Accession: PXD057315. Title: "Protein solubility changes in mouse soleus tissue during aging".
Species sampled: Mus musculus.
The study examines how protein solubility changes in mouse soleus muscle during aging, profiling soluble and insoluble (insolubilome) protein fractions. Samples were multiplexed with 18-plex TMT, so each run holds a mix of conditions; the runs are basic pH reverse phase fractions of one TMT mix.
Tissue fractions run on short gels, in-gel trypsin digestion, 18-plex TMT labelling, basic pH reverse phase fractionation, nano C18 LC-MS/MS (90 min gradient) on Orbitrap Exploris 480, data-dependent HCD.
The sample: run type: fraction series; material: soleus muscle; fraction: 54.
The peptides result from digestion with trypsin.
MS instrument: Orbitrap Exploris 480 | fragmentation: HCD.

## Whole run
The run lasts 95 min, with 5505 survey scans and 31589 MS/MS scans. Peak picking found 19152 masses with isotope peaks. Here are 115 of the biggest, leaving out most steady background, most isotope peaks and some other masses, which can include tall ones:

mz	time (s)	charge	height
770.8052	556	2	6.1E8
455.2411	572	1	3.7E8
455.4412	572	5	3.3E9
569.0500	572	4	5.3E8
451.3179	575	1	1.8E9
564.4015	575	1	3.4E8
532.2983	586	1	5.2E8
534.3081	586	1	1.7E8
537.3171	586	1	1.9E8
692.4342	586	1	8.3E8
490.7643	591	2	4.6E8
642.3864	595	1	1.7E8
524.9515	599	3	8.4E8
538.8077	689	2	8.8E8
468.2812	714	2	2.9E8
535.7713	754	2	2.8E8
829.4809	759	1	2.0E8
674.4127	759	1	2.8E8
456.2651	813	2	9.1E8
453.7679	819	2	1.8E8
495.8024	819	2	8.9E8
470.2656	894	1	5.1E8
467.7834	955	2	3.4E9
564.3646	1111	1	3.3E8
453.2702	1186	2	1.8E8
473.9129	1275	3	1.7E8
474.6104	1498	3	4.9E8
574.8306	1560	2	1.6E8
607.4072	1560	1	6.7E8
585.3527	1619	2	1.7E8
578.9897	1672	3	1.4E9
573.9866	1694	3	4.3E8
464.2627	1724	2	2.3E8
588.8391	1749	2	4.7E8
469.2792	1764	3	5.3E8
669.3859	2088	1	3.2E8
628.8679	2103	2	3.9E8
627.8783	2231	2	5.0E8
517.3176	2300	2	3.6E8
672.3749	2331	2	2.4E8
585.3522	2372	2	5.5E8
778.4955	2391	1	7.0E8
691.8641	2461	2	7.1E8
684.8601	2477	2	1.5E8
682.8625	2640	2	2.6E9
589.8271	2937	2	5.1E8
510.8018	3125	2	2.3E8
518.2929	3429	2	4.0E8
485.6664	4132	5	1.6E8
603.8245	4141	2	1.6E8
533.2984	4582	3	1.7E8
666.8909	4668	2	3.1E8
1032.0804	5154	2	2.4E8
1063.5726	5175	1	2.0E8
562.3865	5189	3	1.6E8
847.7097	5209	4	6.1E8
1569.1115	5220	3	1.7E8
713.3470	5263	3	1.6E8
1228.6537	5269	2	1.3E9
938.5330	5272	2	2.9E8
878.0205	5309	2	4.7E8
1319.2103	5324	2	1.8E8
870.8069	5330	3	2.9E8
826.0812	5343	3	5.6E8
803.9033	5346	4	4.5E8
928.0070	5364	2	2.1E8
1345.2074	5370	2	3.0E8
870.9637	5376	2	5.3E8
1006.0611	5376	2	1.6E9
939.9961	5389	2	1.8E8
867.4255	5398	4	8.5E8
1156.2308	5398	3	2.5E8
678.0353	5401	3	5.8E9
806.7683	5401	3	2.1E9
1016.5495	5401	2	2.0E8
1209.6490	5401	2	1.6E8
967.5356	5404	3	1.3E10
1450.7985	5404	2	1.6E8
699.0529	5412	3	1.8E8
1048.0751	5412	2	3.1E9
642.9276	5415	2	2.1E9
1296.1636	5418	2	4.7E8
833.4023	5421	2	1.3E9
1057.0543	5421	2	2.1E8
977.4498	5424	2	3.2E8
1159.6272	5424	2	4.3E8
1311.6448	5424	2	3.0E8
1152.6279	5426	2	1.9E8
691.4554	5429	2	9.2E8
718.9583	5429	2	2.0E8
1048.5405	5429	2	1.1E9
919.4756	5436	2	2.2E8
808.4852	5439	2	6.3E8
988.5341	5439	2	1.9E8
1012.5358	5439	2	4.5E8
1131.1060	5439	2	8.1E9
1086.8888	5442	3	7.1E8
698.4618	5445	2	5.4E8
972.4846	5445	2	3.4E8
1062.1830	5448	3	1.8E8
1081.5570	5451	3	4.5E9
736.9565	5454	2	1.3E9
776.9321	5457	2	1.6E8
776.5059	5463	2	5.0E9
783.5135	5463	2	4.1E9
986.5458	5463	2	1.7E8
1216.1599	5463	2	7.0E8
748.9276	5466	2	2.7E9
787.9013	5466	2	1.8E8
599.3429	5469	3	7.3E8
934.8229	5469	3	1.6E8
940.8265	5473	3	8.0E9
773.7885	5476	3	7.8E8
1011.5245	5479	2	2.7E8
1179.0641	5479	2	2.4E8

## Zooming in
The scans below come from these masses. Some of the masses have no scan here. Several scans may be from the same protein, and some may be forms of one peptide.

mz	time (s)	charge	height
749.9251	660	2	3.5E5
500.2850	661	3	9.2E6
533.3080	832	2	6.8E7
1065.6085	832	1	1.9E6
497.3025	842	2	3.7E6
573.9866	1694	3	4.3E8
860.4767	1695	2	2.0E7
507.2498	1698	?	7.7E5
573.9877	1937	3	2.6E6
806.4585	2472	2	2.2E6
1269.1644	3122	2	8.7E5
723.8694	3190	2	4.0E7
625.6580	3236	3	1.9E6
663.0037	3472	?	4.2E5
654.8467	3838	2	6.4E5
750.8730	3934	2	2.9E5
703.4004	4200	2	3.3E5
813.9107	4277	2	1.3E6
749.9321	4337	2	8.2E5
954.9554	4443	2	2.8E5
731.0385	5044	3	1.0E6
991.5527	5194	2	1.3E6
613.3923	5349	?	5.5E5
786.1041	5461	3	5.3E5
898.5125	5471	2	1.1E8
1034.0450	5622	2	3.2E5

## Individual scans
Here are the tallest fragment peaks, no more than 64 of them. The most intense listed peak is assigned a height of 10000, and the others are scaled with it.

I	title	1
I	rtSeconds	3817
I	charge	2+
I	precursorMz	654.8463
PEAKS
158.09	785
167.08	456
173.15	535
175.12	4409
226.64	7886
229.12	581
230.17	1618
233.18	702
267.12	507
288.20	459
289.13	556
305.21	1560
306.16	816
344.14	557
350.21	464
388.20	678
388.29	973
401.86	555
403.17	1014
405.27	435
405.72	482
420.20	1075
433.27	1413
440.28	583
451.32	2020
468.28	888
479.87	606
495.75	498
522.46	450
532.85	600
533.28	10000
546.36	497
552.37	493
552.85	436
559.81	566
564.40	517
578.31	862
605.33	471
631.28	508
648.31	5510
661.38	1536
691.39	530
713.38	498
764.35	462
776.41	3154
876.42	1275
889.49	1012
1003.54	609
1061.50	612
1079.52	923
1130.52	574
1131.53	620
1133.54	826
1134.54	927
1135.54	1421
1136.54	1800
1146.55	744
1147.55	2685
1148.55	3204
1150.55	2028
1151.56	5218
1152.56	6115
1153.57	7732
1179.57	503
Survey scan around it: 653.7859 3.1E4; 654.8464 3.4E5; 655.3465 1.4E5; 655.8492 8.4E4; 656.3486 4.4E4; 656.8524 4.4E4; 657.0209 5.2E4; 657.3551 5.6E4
Proposed sequence: [TMTpro]-QLDDLNMR
Confidence: 0.99
Also possible: none
Ion assignments:
533.28  y(4)
648.31  y(5)
175.12  y(1)
776.41  b(4)
305.21  cleaved tag
661.38  b(3)
433.27  b(1)
876.42  y(7)
420.20  y(3)
403.17  y(3)-NH3
889.49  b(5)
306.16  y(2)
158.09  y(1)-NH3
1003.54  b(6)
344.14  LDD internal
289.13  y(2)-NH3
631.28  y(5)-NH3
546.36  b(2)
405.27  a(1)

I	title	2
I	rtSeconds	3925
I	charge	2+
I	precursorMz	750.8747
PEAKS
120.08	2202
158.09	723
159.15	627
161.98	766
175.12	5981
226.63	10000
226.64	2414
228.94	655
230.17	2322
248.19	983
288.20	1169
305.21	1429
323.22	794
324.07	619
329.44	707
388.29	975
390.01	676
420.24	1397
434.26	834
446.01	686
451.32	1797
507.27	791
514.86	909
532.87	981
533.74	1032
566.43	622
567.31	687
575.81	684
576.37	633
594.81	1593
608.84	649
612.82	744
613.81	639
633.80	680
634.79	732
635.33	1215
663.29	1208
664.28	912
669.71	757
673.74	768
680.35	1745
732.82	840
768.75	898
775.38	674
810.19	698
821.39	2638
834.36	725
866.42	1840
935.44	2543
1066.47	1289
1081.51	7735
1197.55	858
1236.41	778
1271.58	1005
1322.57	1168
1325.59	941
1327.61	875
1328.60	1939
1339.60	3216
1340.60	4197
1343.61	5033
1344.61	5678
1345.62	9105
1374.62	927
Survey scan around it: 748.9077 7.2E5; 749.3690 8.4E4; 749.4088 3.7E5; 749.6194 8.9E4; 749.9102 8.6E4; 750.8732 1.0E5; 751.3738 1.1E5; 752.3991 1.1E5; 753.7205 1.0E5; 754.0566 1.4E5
Proposed sequence: [TMTpro]-DSQGENMFLR
Confidence: 0.99
Also possible: none
Ion assignments:
1081.51  y(9)
175.12  y(1)
821.39  b(5)
935.44  b(6)
120.08  imm F
866.42  y(7)
680.35  y(5)
305.21  cleaved tag
420.24  b(1)
1066.47  b(7)
635.33  b(3)
288.20  y(2)
507.27  b(2)
158.09  y(1)-NH3

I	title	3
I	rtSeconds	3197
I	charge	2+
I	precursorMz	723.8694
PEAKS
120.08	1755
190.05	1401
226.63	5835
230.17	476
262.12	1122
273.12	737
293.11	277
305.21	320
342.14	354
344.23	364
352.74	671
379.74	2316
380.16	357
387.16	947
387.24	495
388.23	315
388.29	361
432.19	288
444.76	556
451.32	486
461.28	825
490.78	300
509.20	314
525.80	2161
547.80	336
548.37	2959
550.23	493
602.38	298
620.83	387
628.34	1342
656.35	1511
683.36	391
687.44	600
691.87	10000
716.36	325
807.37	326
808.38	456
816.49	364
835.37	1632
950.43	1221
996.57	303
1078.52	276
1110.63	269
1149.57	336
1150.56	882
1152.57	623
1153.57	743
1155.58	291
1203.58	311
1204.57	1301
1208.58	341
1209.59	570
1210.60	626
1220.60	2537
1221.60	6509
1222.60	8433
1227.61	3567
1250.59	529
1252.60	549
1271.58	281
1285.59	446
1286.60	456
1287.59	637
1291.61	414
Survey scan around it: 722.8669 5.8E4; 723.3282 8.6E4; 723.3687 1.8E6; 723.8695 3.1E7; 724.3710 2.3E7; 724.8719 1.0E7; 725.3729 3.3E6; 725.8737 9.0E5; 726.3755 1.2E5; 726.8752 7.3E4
Proposed sequence: [Acetyl]-M[Oxidation]FNYERPK[TMTpro]
Confidence: 0.90
Also possible: none
Ion assignments:
691.87  precursor-CH4SO++
548.37  y(2)
120.08  imm F
835.37  b(6)-CH4SO
190.05  b(1)
387.16  b(3)-CH4SO
273.12  b(2)-CH4SO
687.44  y(3)-NH3
550.23  b(4)-CH4SO
451.32  y(1)
620.83  y(7)-NH3++
816.49  y(4)-NH3
305.21  cleaved tag
996.57  y(5)
1110.63  y(6)

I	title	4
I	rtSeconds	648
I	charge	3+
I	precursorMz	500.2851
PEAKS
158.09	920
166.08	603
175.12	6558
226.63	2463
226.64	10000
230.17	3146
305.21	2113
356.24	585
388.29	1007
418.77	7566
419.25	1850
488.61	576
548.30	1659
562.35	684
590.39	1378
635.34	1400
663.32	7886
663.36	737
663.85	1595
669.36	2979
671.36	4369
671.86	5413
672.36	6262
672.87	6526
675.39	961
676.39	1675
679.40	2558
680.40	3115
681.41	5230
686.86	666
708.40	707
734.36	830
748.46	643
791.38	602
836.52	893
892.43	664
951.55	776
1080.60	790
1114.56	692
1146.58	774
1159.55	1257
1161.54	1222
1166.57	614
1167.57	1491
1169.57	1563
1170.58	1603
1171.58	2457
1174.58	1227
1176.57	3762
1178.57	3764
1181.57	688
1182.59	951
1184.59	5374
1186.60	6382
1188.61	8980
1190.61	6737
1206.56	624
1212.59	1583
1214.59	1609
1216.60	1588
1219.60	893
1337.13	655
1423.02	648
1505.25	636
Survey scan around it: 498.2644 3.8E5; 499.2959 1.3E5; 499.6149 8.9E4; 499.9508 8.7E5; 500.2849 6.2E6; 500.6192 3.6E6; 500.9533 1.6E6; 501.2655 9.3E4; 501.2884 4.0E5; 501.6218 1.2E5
Proposed sequence: [TMTpro]-NEDAGTK[TMTpro]R
Confidence: 0.99
Also possible: none
Ion assignments:
663.32  b(3)
418.77  y(5)++
175.12  y(1)
305.21  cleaved tag
419.25  b(1)
548.30  b(2)
590.39  y(2)-NH3
158.09  y(1)-NH3
836.52  y(5)
734.36  b(4)
1080.60  y(7)
951.55  y(6)
892.43  b(6)
748.46  y(4)-NH3
791.38  b(5)

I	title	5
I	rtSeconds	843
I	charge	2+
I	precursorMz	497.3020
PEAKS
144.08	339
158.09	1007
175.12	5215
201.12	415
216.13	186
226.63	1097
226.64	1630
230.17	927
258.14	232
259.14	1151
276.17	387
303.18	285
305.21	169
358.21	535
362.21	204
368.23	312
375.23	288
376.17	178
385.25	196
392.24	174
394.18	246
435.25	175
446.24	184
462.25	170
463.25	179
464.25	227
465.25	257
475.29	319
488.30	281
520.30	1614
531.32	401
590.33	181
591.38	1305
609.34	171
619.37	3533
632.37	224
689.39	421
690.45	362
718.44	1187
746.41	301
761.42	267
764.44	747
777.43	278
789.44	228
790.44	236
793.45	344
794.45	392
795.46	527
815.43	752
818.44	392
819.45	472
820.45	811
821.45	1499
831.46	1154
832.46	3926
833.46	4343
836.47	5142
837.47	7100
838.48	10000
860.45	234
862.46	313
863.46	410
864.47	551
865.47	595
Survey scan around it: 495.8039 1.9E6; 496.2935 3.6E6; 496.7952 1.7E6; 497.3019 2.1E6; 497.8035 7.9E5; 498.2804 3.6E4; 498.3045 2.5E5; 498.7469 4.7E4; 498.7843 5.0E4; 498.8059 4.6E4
Proposed sequence: [TMTpro]-GTGVVTR
Confidence: 0.85
Also possible: none
Ion assignments:
175.12  y(1)
619.37  b(4)
520.30  b(3)
591.38  a(4)
718.44  b(5)
259.14  y(2)-NH3
158.09  y(1)-NH3
358.21  y(3)-NH3
531.32  y(5)
276.17  y(2)
690.45  a(5)
375.23  y(3)
488.30  precursor-H2O++
258.14  TGV internal
632.37  y(6)
305.21  cleaved tag

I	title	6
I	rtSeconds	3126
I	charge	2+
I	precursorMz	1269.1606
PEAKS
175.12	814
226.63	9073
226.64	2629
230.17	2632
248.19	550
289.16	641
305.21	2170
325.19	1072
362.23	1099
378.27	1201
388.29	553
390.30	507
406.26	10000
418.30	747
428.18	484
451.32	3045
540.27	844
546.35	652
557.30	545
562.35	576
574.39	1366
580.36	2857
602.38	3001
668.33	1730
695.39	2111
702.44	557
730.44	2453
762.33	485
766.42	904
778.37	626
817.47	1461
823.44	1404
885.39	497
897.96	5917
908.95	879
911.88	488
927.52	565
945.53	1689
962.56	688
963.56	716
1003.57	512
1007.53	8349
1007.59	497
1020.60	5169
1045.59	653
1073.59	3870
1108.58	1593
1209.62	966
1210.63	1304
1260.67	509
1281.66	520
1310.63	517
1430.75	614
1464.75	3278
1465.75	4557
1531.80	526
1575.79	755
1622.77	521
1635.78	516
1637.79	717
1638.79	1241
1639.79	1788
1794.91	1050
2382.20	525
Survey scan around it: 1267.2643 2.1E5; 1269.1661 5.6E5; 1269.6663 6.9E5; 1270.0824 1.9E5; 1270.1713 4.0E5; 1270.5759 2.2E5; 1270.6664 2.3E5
Proposed sequence: [TMTpro]-TPVQSQQPSATTPSGADEK[TMTpro]
Confidence: 0.99
Also possible: none
Ion assignments:
406.26  b(1)
1007.53  y(7)
1465.75  y(12) isotope
1073.59  b(7)
1464.75  y(12)
451.32  y(1)
602.38  b(3)
580.36  y(2)
730.44  b(4)
305.21  cleaved tag
695.39  y(3)
668.33  PVQSQQ internal
945.53  b(6)
1108.58  y(8)
817.47  b(5)
823.44  y(5)
574.39  a(3)
1210.63  y(9) isotope
378.27  a(1)
325.19  PVQ internal
1209.62  y(9)
766.42  y(4)
540.27  PVQSQ internal
1045.59  a(7)
562.35  y(2)-H2O
927.52  b(6)-H2O
702.44  a(4)
428.18  PSGAD internal

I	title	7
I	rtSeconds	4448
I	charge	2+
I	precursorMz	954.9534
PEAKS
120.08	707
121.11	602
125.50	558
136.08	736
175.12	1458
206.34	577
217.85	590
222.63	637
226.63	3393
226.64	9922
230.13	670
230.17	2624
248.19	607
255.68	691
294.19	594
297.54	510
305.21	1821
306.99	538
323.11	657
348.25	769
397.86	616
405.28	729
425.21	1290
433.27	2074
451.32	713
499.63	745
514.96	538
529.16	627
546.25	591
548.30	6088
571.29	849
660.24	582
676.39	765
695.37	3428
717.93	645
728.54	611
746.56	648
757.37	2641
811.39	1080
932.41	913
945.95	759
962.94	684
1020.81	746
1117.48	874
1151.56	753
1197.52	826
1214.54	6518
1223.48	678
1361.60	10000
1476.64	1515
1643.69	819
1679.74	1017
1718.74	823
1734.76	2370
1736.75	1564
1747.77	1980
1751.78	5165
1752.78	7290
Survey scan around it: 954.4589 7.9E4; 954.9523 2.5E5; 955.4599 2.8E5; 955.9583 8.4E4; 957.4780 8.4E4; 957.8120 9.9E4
Proposed sequence: [TMTpro]-QDFPGQSSGFEYSR
Confidence: 0.99
Also possible: none
Ion assignments:
1361.60  y(12)
1214.54  y(11)
548.30  b(2)
695.37  b(3)
433.27  b(1)
305.21  cleaved tag
1476.64  y(13)
175.12  y(1)
425.21  y(3)
932.41  y(8)
1117.48  y(10)
1197.52  y(11)-NH3
945.95  precursor-H2O++
1151.56  b(8)
136.08  imm Y
405.28  a(1)
120.08  imm F

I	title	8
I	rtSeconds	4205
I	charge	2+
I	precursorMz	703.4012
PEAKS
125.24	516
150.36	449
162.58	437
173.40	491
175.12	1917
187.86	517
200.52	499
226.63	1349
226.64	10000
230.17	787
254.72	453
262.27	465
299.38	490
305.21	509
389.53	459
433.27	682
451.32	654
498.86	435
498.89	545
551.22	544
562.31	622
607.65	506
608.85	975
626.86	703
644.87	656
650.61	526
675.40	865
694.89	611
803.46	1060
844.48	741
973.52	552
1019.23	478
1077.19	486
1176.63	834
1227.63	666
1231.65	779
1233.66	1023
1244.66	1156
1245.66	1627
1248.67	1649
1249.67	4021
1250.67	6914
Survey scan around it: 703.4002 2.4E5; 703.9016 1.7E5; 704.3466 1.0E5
Proposed sequence: [TMTpro]-QELQVLSER
Confidence: 0.90
Also possible: none
Ion assignments:
175.12  y(1)
803.46  b(4)
675.40  b(3)
844.48  y(7)
433.27  b(1)
562.31  b(2)
694.89  precursor-NH3++
973.52  y(8)
305.21  cleaved tag

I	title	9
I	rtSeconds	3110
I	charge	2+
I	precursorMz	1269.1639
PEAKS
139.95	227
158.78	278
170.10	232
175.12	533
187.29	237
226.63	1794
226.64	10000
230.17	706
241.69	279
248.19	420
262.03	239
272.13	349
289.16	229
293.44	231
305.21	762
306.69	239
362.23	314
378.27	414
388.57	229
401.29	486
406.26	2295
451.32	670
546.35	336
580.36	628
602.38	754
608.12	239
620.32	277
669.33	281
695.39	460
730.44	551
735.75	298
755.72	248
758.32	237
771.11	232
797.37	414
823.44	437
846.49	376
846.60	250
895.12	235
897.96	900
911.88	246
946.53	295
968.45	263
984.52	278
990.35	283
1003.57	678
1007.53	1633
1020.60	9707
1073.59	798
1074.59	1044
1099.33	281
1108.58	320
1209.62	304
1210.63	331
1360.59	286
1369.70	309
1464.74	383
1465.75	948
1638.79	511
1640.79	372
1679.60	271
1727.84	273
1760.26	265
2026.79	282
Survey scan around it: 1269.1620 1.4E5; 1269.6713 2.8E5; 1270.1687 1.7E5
The same precursor as scan 6 and at about the same time. Recurring here: scan 6's y(1), y(2), y(3), y(5), y(7), y(8), y(9) and y(12).
Proposed sequence: [TMTpro]-TPVQSQQPSATTPSGADEK[TMTpro]
Confidence: 0.99
Also possible: none
Ion assignments:
406.26  b(1)
1007.53  y(7)
1074.59  b(7) isotope
1073.59  b(7)
305.21  cleaved tag
602.38  b(3)
451.32  y(1)
580.36  y(2)
730.44  b(4)
695.39  y(3)
823.44  y(5)
378.27  a(1)
1464.74  y(12)
1210.63  y(9) isotope
1108.58  y(8)
1209.62  y(9)

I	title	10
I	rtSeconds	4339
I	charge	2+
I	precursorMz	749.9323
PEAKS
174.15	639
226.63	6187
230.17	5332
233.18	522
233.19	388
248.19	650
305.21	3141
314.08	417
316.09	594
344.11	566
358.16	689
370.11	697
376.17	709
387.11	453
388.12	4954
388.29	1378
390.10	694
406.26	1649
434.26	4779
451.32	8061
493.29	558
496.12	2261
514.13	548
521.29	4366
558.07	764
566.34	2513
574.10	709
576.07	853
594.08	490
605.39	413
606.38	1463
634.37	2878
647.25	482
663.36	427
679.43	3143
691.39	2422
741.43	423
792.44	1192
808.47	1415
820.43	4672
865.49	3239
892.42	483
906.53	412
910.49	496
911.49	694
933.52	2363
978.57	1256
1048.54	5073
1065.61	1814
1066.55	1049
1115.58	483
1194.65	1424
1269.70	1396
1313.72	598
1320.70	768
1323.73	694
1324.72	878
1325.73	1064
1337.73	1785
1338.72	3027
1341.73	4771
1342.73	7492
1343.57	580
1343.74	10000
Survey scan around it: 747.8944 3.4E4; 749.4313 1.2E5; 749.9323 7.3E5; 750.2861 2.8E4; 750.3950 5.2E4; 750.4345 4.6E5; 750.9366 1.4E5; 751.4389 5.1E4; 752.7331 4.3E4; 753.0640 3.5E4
Proposed sequence: [TMTpro]-ESLGELDK[TMTpro]
Confidence: 0.99
Also possible: none
Ion assignments:
451.32  y(1)
1048.54  b(7)
434.26  b(1)
820.43  b(5)
521.29  b(2)
865.49  y(5)
679.43  y(3)
305.21  cleaved tag
634.37  b(3)
566.34  y(2)
691.39  b(4)
933.52  b(6)
1065.61  y(7)
406.26  a(1)
606.38  a(3)
808.47  y(4)
978.57  y(6)
792.44  a(5)
358.16  ELD internal
493.29  a(2)

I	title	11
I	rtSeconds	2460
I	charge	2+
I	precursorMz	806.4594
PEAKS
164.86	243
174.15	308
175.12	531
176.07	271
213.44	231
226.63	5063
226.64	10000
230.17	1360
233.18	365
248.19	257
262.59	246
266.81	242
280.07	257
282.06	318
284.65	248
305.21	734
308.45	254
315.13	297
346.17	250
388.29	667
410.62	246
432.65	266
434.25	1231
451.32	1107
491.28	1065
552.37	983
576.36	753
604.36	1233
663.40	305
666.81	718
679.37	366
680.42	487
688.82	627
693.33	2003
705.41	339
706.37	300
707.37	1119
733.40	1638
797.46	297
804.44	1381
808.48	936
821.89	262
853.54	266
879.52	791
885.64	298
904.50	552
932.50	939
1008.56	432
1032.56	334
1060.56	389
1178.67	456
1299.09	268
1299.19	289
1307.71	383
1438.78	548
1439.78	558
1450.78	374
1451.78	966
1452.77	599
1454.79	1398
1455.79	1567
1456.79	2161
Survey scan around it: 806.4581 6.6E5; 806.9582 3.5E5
Proposed sequence: [TMTpro]-EGLEAQQTK[TMTpro]
Confidence: 0.99
Also possible: none
Ion assignments:
733.40  b(4)
804.44  b(5)
604.36  b(3)
434.25  b(1)
451.32  y(1)
491.28  b(2)
552.37  y(2)
932.50  b(6)
808.48  y(4)
879.52  y(5)
576.36  a(3)
305.21  cleaved tag
904.50  a(6)
680.42  y(3)
1178.67  y(8)
1008.56  y(6)
1060.56  b(7)
705.41  a(4)
1032.56  a(7)
663.40  y(3)-NH3
797.46  precursor-H2O++

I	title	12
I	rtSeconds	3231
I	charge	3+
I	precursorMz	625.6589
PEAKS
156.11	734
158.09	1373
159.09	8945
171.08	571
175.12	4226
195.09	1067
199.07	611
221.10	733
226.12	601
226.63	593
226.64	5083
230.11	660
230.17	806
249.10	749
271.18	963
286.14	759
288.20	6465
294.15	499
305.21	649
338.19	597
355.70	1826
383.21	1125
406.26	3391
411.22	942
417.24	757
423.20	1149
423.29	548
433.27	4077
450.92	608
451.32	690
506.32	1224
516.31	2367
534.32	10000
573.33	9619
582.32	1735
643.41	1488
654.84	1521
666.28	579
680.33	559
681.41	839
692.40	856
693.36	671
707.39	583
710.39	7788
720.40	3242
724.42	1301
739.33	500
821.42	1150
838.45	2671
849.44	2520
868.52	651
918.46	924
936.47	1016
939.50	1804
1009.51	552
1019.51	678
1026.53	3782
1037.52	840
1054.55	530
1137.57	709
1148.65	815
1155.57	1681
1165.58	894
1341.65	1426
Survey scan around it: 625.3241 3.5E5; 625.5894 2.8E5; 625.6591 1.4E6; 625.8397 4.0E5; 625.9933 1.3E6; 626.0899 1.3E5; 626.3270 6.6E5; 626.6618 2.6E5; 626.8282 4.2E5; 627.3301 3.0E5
Proposed sequence: [TMTpro]-TQWESTQHGVELR
Confidence: 0.99
Also possible: none
Ion assignments:
534.32  b(2)
573.33  y(5)
159.09  imm W
710.39  y(6)
288.20  y(2)
175.12  y(1)
1026.53  y(9)
406.26  b(1)
720.40  b(3)
838.45  y(7)
849.44  b(4)
516.31  y(4)
355.70  y(6)++
939.50  y(8)
1155.57  y(10)
1341.65  y(11)
158.09  y(1)-NH3
506.32  a(2)
821.42  y(7)-NH3
423.20  HGVE internal
195.09  HG internal
936.47  b(5)
271.18  y(2)-NH3
411.22  y(7)-NH3++
918.46  b(5)-H2O
1165.58  b(7)
692.40  a(3)
1037.52  b(6)
286.14  GVE internal
417.24  y(3)
1137.57  y(10)-H2O
1019.51  b(6)-H2O
693.36  y(6)-NH3
230.11  TQ internal
305.21  cleaved tag
680.33  b(9)++
294.15  HGV internal

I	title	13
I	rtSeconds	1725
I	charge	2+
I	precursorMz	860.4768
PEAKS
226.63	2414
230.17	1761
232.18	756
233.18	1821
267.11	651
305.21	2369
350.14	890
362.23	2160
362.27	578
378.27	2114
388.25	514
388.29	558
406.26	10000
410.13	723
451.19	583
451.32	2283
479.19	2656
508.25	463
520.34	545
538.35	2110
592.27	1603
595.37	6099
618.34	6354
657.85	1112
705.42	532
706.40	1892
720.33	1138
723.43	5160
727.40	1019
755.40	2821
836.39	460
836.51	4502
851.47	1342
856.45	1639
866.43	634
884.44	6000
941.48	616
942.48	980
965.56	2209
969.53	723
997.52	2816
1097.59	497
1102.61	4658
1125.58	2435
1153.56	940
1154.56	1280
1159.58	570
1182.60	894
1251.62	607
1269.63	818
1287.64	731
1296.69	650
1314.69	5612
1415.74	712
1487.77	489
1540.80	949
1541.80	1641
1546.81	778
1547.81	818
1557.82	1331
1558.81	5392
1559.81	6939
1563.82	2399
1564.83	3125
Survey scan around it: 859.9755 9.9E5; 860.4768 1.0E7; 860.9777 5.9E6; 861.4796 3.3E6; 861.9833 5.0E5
Proposed sequence: [TMTpro]-TPDHEIQGSK[TMTpro]
Confidence: 0.99
Also possible: none
Ion assignments:
406.26  b(1)
618.34  b(3)
595.37  y(3)
884.44  b(5)
1314.69  y(9)
723.43  y(4)
1102.61  y(7)
836.51  y(5)
755.40  b(4)
997.52  b(6)
479.19  PDHE internal
1125.58  b(7)
305.21  cleaved tag
451.32  y(1)
965.56  y(6)
378.27  a(1)
538.35  y(2)
706.40  y(4)-NH3
856.45  a(5)
592.27  PDHEI internal
851.47  precursor-H2O++
720.33  PDHEIQ internal
657.85  y(9)++
727.40  a(4)
1182.60  b(8)
350.14  PDH internal
1269.63  b(9)
969.53  a(6)
267.11  HE internal
1296.69  y(9)-H2O
866.43  b(5)-H2O
1251.62  b(9)-H2O
520.34  y(2)-H2O
705.42  y(4)-H2O
1097.59  a(7)
508.25  HEIQ internal

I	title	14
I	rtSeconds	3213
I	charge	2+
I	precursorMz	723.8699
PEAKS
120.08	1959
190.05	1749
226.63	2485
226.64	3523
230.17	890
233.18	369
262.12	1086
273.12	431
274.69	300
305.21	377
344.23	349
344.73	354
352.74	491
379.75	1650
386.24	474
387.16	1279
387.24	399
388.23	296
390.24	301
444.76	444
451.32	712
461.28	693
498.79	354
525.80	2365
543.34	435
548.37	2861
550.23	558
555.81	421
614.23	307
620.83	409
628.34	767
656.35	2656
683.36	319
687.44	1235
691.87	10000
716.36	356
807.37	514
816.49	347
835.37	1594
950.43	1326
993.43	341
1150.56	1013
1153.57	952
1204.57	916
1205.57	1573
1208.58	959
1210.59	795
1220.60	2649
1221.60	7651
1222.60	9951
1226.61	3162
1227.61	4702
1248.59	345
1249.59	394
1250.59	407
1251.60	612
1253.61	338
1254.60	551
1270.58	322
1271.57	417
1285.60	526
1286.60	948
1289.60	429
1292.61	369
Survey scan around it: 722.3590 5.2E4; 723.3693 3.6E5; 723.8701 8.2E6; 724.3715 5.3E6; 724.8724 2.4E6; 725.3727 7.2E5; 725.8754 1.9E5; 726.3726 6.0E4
The same precursor as scan 3 and at about the same time. The peaks in common include scan 3's b(1), y(1) and y(2).
Proposed sequence: [Acetyl]-M[Oxidation]FNYERPK[TMTpro]
Confidence: 0.90
Also possible: none
Ion assignments:
691.87  precursor-CH4SO++
548.37  y(2)
120.08  imm F
190.05  b(1)
835.37  b(6)-CH4SO
387.16  b(3)-CH4SO
687.44  y(3)-NH3
451.32  y(1)
550.23  b(4)-CH4SO
273.12  b(2)-CH4SO
555.81  y(6)++
620.83  y(7)-NH3++
305.21  cleaved tag
498.79  y(5)++
816.49  y(4)-NH3
614.23  b(4)

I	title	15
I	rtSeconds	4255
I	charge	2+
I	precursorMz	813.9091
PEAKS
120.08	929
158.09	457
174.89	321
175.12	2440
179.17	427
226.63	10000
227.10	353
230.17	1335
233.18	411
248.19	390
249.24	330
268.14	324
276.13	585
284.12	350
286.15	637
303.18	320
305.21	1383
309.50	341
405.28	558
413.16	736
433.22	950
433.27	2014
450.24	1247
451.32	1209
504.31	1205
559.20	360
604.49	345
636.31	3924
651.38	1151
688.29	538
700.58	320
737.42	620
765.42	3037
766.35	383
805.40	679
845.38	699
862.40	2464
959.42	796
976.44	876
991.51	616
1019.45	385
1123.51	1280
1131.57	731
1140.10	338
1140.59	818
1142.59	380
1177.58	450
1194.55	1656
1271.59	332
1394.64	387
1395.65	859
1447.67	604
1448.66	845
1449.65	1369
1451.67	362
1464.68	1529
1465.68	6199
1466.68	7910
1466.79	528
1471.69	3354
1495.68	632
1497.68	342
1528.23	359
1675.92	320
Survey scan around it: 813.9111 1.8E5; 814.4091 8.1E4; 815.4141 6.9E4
Proposed sequence: [TMTpro]-QAFNPEGEFQR
Confidence: 0.99
Also possible: none
Ion assignments:
636.31  y(5)
765.42  b(4)
862.40  y(7)
175.12  y(1)
433.27  b(1)
1194.55  y(10)
305.21  cleaved tag
1123.51  y(9)
450.24  y(3)
504.31  b(2)
651.38  b(3)
433.22  y(3)-NH3
120.08  imm F
976.44  y(8)
959.42  y(8)-NH3
413.16  PEGE internal
845.38  y(7)-NH3
805.40  precursor-NH3++
286.15  y(2)-NH3
737.42  a(4)
991.51  b(6)
405.28  a(1)
688.29  PEGEFQ internal
158.09  y(1)-NH3
1177.58  b(8)
284.12  PEG internal
303.18  y(2)

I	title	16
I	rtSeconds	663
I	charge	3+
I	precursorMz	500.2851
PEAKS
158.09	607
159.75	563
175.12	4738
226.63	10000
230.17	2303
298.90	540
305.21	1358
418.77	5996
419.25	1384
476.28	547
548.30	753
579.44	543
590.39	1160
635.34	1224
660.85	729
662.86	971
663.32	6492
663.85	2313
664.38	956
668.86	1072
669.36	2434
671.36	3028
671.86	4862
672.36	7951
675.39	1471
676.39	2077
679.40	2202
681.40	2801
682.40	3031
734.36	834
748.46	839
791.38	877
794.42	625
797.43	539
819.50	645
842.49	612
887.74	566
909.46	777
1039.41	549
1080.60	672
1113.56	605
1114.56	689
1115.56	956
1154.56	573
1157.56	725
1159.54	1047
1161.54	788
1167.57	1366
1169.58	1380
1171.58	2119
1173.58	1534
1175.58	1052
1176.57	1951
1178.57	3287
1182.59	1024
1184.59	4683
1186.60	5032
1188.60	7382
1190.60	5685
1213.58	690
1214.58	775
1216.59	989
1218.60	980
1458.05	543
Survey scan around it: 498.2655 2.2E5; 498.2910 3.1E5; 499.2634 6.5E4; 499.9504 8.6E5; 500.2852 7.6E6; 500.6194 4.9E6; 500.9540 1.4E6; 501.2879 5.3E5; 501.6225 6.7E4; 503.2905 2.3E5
Same precursor as scan 4 and at about the same time. The peaks in common include scan 4's b(1), b(2), b(3), b(4), b(5), y(1), y(5)++ and y(7).
Proposed sequence: [TMTpro]-NEDAGTK[TMTpro]R
Confidence: 0.99
Also possible: none
Ion assignments:
663.32  b(3)
418.77  y(5)++
175.12  y(1)
419.25  b(1)
305.21  cleaved tag
590.39  y(2)-NH3
791.38  b(5)
748.46  y(4)-NH3
734.36  b(4)
548.30  b(2)
1080.60  y(7)
819.50  y(5)-NH3
158.09  y(1)-NH3
476.28  y(6)++

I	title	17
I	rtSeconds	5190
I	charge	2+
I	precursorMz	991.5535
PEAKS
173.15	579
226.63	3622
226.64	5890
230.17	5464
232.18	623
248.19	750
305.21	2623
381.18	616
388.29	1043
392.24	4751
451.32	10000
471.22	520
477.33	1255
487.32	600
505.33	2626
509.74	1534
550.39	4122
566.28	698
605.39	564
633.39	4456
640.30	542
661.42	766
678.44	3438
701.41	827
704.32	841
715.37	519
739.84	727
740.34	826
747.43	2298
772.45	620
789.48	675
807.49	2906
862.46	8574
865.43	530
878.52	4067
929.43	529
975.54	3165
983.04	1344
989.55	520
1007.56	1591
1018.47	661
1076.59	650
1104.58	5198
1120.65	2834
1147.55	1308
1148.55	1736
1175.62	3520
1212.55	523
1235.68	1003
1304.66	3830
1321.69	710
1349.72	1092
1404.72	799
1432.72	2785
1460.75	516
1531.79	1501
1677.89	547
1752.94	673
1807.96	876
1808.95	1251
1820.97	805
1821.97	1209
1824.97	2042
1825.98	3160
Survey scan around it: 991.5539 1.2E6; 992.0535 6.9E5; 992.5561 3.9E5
Proposed sequence: [TMTpro]-SLQNDLEAEQVK[TMTpro]
Confidence: 0.99
Also possible: none
Ion assignments:
451.32  y(1)
862.46  b(5)
1104.58  b(7)
392.24  b(1)
633.39  b(3)
550.39  y(2)
878.52  y(5)
1304.66  b(9)
1175.62  b(8)
678.44  y(3)
975.54  b(6)
807.49  y(4)
1120.65  y(7)
1432.72  b(10)
505.33  b(2)
305.21  cleaved tag
747.43  b(4)
1007.56  y(6)
1531.79  b(11)
983.04  precursor-NH3++
477.33  a(2)
1349.72  y(9)
1235.68  y(8)
1404.72  a(10)
661.42  y(3)-NH3
789.48  y(4)-H2O
1076.59  a(7)
487.32  b(2)-H2O
605.39  a(3)
471.22  LQND internal
989.55  y(6)-H2O
1460.75  y(10)-NH3

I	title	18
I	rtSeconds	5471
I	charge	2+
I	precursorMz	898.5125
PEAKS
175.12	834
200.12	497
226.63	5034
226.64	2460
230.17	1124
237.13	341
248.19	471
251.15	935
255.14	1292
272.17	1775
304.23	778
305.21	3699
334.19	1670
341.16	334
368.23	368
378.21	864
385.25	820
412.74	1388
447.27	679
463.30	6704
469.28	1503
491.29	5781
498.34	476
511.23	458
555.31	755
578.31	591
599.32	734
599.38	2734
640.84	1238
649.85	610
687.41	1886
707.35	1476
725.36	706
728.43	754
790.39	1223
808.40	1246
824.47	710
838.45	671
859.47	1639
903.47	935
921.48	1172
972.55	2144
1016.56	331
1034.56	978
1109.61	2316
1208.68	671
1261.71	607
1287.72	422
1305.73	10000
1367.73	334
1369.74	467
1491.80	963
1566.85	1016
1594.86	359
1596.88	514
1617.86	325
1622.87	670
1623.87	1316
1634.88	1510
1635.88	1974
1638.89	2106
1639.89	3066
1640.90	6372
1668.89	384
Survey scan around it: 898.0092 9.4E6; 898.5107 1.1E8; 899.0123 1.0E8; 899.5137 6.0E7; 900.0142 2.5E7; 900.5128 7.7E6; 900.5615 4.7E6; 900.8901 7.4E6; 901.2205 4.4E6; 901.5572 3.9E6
Proposed sequence: [TMTpro]-WPVHLMETLLPR
Confidence: 0.99
Also possible: none
Ion assignments:
1305.73  y(11)
463.30  a(1)
491.29  b(1)
305.21  cleaved tag
599.38  y(5)
1109.61  y(9)
972.55  y(8)
687.41  b(3)
272.17  y(2)
334.19  PVH internal
859.47  y(7)
707.35  PVHLME internal
255.14  y(2)-NH3
640.84  b(8)-H2O++
251.15  HL internal
175.12  y(1)
385.25  y(3)
555.31  y(9)++
728.43  y(6)
599.32  b(7)++
824.47  b(4)
447.27  PVHL internal
1208.68  y(10)
649.85  b(8)++
578.31  PVHLM internal
498.34  y(4)
511.23  HLME internal
1287.72  y(11)-H2O
368.23  y(3)-NH3
237.13  VH internal

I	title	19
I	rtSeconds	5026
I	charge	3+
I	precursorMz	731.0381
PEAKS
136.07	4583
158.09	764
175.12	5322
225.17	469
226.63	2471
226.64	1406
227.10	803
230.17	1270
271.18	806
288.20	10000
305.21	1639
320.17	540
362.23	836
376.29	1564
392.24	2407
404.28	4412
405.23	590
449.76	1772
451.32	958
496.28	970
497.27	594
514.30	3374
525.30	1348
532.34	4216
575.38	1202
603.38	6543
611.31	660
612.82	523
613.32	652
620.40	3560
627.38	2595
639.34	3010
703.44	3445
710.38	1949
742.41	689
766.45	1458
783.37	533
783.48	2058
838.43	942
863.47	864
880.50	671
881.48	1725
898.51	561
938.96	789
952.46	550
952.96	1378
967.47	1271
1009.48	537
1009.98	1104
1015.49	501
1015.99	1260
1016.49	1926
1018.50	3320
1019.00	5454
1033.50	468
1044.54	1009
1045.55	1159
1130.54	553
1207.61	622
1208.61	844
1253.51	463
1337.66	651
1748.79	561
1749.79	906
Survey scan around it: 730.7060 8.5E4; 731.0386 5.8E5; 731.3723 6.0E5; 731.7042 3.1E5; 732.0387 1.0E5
Proposed sequence: [TMTpro]-GYNAQEYYDRIPELR
Confidence: 0.99
Also possible: none
Ion assignments:
288.20  y(2)
175.12  y(1)
136.07  imm Y
514.30  y(4)
639.34  b(3)
627.38  y(5)
392.24  y(6)++
783.48  y(6)
710.38  b(4)
449.76  y(7)++
881.48  y(7)-NH3
305.21  cleaved tag
766.45  y(6)-NH3
525.30  b(2)
967.47  b(6)
1045.55  y(8)-NH3 isotope
1044.54  y(8)-NH3
496.28  y(4)-H2O
838.43  b(5)
1208.61  y(9)-NH3 isotope
362.23  b(1)
271.18  y(2)-NH3
227.10  PE internal
158.09  y(1)-NH3
880.50  y(7)-H2O
613.32  y(9)++ isotope
1207.61  y(9)-NH3
497.27  y(4)-NH3
898.51  y(7)
1130.54  b(7)
952.46  b(13)++
612.82  y(9)++

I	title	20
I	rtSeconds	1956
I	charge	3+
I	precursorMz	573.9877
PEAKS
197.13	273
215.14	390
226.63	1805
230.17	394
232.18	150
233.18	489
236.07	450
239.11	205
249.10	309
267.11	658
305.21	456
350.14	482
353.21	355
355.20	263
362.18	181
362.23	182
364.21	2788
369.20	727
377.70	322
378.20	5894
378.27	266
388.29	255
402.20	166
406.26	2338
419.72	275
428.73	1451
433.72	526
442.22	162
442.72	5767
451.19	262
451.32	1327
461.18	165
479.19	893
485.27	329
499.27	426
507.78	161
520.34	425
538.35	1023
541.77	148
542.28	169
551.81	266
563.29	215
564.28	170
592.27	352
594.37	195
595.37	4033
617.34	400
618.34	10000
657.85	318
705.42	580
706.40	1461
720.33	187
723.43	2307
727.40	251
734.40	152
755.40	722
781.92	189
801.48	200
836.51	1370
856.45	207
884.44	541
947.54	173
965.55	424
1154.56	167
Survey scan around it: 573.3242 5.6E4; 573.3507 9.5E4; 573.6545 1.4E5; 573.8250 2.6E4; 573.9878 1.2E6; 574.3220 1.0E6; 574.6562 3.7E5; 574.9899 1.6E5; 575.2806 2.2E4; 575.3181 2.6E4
Same neutral mass as scan 13, in a different charge state, but 4 min later. Recurring here: scan 13's b(5), y(1), y(2), y(3), y(4), y(5), y(6) and y(9)++.
Proposed sequence: [TMTpro]-TPDHEIQGSK[TMTpro]
Confidence: 0.99
Also possible: none
Ion assignments:
618.34  b(3)
378.20  b(4)++
442.72  b(5)++
595.37  y(3)
406.26  b(1)
723.43  y(4)
706.40  y(4)-NH3
836.51  y(5)
451.32  y(1)
538.35  y(2)
479.19  PDHE internal
369.20  b(4)-H2O++
755.40  b(4)
267.11  HE internal
705.42  y(4)-H2O
884.44  b(5)
433.72  b(5)-H2O++
350.14  PDH internal
305.21  cleaved tag
499.27  b(6)++
520.34  y(2)-H2O
965.55  y(6)
353.21  y(4)-H2O++
592.27  PDHEI internal
657.85  y(9)++
249.10  HE-H2O internal
378.27  a(1)
551.81  y(7)++
727.40  a(4)
563.29  b(7)++
856.45  a(5)
239.11  HE-CO internal
720.33  PDHEIQ internal
947.54  y(6)-H2O

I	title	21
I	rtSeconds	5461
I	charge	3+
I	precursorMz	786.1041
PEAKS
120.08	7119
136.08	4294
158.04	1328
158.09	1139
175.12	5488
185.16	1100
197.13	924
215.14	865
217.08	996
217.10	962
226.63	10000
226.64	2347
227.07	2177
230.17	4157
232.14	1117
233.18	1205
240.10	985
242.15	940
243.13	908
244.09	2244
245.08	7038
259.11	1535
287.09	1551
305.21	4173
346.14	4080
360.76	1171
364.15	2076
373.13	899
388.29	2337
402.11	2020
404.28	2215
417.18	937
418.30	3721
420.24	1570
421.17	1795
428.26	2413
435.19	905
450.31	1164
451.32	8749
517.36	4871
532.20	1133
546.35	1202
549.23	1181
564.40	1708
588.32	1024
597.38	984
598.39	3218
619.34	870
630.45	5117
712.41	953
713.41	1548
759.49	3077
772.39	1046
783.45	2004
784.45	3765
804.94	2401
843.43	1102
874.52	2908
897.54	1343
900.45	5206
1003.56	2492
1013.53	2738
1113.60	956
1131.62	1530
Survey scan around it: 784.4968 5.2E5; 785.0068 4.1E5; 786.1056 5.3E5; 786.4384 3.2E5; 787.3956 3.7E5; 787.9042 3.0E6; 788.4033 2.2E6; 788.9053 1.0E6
Proposed sequence: [TMTpro]-VIIEDEQLVLGASQEPVGR
Confidence: 0.99
Also possible: none
Ion assignments:
175.12  y(1)
900.45  y(9)
630.45  b(3)
517.36  b(2)
305.21  cleaved tag
759.49  b(4)
874.52  b(5)
1013.53  y(10)
1003.56  b(6)
428.26  y(4)
404.28  b(1)
1131.62  b(7)
158.09  y(1)-NH3
232.14  y(2)
843.43  y(8)
772.39  y(7)
1113.60  b(7)-H2O
242.15  LGA internal
373.13  DEQ internal

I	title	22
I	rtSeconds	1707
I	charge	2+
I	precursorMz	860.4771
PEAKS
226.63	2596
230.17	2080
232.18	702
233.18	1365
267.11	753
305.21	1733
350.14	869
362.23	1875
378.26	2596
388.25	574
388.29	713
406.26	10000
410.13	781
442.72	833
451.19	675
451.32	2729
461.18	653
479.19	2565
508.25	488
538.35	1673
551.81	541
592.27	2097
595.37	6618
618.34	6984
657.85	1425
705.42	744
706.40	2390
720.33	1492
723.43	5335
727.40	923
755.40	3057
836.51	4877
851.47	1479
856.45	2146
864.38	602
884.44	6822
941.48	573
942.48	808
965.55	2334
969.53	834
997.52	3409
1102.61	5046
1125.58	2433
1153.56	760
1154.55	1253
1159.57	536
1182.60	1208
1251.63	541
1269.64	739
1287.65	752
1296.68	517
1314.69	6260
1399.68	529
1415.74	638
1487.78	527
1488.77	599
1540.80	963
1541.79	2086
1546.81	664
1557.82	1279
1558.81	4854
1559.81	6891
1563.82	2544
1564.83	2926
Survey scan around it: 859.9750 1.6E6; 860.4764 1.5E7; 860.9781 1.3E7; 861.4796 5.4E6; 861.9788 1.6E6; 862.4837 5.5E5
The same precursor as scan 13 and at about the same time. Shared peaks include scan 13's y(2), y(3), y(4), y(5), y(6), y(7), y(9) and y(9)++.
Proposed sequence: [TMTpro]-TPDHEIQGSK[TMTpro]
Confidence: 0.99
Also possible: none
Ion assignments:
406.26  b(1)
618.34  b(3)
884.44  b(5)
595.37  y(3)
1314.69  y(9)
723.43  y(4)
1102.61  y(7)
836.51  y(5)
997.52  b(6)
755.40  b(4)
451.32  y(1)
378.26  a(1)
479.19  PDHE internal
1125.58  b(7)
706.40  y(4)-NH3
965.55  y(6)
856.45  a(5)
592.27  PDHEI internal
305.21  cleaved tag
538.35  y(2)
720.33  PDHEIQ internal
851.47  precursor-H2O++
657.85  y(9)++
1182.60  b(8)
727.40  a(4)
350.14  PDH internal
969.53  a(6)
442.72  b(5)++
267.11  HE internal
705.42  y(4)-H2O
1269.64  b(9)
551.81  y(7)++
1251.63  b(9)-H2O
1296.68  y(9)-H2O
508.25  HEIQ internal

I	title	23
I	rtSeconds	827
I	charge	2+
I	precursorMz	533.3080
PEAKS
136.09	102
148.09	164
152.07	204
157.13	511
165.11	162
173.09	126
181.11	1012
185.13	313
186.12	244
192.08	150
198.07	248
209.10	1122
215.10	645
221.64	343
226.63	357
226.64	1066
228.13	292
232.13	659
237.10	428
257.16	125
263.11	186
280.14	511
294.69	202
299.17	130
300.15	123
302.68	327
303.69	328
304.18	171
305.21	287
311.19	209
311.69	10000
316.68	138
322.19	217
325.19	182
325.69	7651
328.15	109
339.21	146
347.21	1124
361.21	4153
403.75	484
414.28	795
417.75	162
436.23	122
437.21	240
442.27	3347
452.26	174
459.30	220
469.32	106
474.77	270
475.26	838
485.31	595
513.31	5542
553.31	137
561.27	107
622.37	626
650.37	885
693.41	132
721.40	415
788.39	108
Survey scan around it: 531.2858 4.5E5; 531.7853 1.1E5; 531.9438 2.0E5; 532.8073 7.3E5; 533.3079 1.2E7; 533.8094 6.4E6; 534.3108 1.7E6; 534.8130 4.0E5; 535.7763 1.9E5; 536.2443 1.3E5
Proposed sequence: [TMTpro]-HAHAINV
Confidence: 0.99
Also possible: none
Ion assignments:
513.31  b(2)
361.21  b(4)++
442.27  b(1)
650.37  b(3)
414.28  a(1)
232.13  y(2)
215.10  y(2)-NH3
622.37  a(3)
485.31  a(2)
280.14  AHA internal
721.40  b(4)
305.21  cleaved tag
474.77  b(6)++
322.19  HAI internal
417.75  b(5)++
553.31  y(5)
693.41  a(4)
299.17  AIN internal
436.23  HAIN internal

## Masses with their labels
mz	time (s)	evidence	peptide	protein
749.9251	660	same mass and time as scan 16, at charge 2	[TMTpro]-NEDAGTK[TMTpro]R	Ppm1b
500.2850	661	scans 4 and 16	[TMTpro]-NEDAGTK[TMTpro]R	Ppm1b
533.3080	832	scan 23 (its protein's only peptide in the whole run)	[TMTpro]-HAHAINV	Ldb3 (or a close relative) (rests on one peptide)
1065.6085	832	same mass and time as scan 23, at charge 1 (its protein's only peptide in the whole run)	[TMTpro]-HAHAINV	Ldb3 (or a close relative) (rests on one peptide)
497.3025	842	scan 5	[TMTpro]-GTGVVTR	Dnm1l (or a close relative)
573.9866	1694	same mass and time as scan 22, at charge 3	[TMTpro]-TPDHEIQGSK[TMTpro]	Myot
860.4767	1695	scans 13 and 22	[TMTpro]-TPDHEIQGSK[TMTpro]	Myot
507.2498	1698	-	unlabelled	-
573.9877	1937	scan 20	[TMTpro]-TPDHEIQGSK[TMTpro]	Myot
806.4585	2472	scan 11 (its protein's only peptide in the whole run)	[TMTpro]-EGLEAQQTK[TMTpro]	Ccdc51 (rests on one peptide)
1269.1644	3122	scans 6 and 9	[TMTpro]-TPVQSQQPSATTPSGADEK[TMTpro]	Psmd2
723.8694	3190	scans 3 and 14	[Acetyl]-M[Oxidation]FNYERPK[TMTpro]	Myot
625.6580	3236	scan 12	[TMTpro]-TQWESTQHGVELR	Utrn
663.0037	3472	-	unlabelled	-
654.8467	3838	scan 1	[TMTpro]-QLDDLNMR	Utrn
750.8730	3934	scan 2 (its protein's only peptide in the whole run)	[TMTpro]-DSQGENMFLR	Nup93 (rests on one peptide)
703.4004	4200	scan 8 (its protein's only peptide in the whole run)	[TMTpro]-QELQVLSER	Triobp (rests on one peptide)
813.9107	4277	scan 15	[TMTpro]-QAFNPEGEFQR	Myot
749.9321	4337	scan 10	[TMTpro]-ESLGELDK[TMTpro]	Utrn
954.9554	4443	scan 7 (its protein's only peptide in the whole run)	[TMTpro]-QDFPGQSSGFEYSR	Cth (rests on one peptide)
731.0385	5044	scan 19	[TMTpro]-GYNAQEYYDRIPELR	Pygm
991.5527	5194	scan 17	[TMTpro]-SLQNDLEAEQVK[TMTpro]	Utrn
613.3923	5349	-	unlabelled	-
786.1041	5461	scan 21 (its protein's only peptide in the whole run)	[TMTpro]-VIIEDEQLVLGASQEPVGR	Twf2 (rests on one peptide)
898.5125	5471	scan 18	[TMTpro]-WPVHLMETLLPR	Pygm
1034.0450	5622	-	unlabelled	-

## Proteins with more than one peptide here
- Scans 1, 10, 12 and 17: 4 peptides of Utrophin (Utrn, E9Q6R7). These scans cover residues 465-476, 1351-1358, 2313-2325 and 2771-2778 of its 3430 residues.
- Scans 3, 13, 14, 15, 20 and 22: 3 peptides of Myotilin (Myot, Q9JIF9). These scans cover residues 1-8, 144-153 and 473-483 of its 496 residues.
- Scans 18 and 19: 2 peptides of Glycogen phosphorylase, muscle form (Pygm, Q9WUB3). These scans cover residues 388-399 and 726-740 of its 842 residues.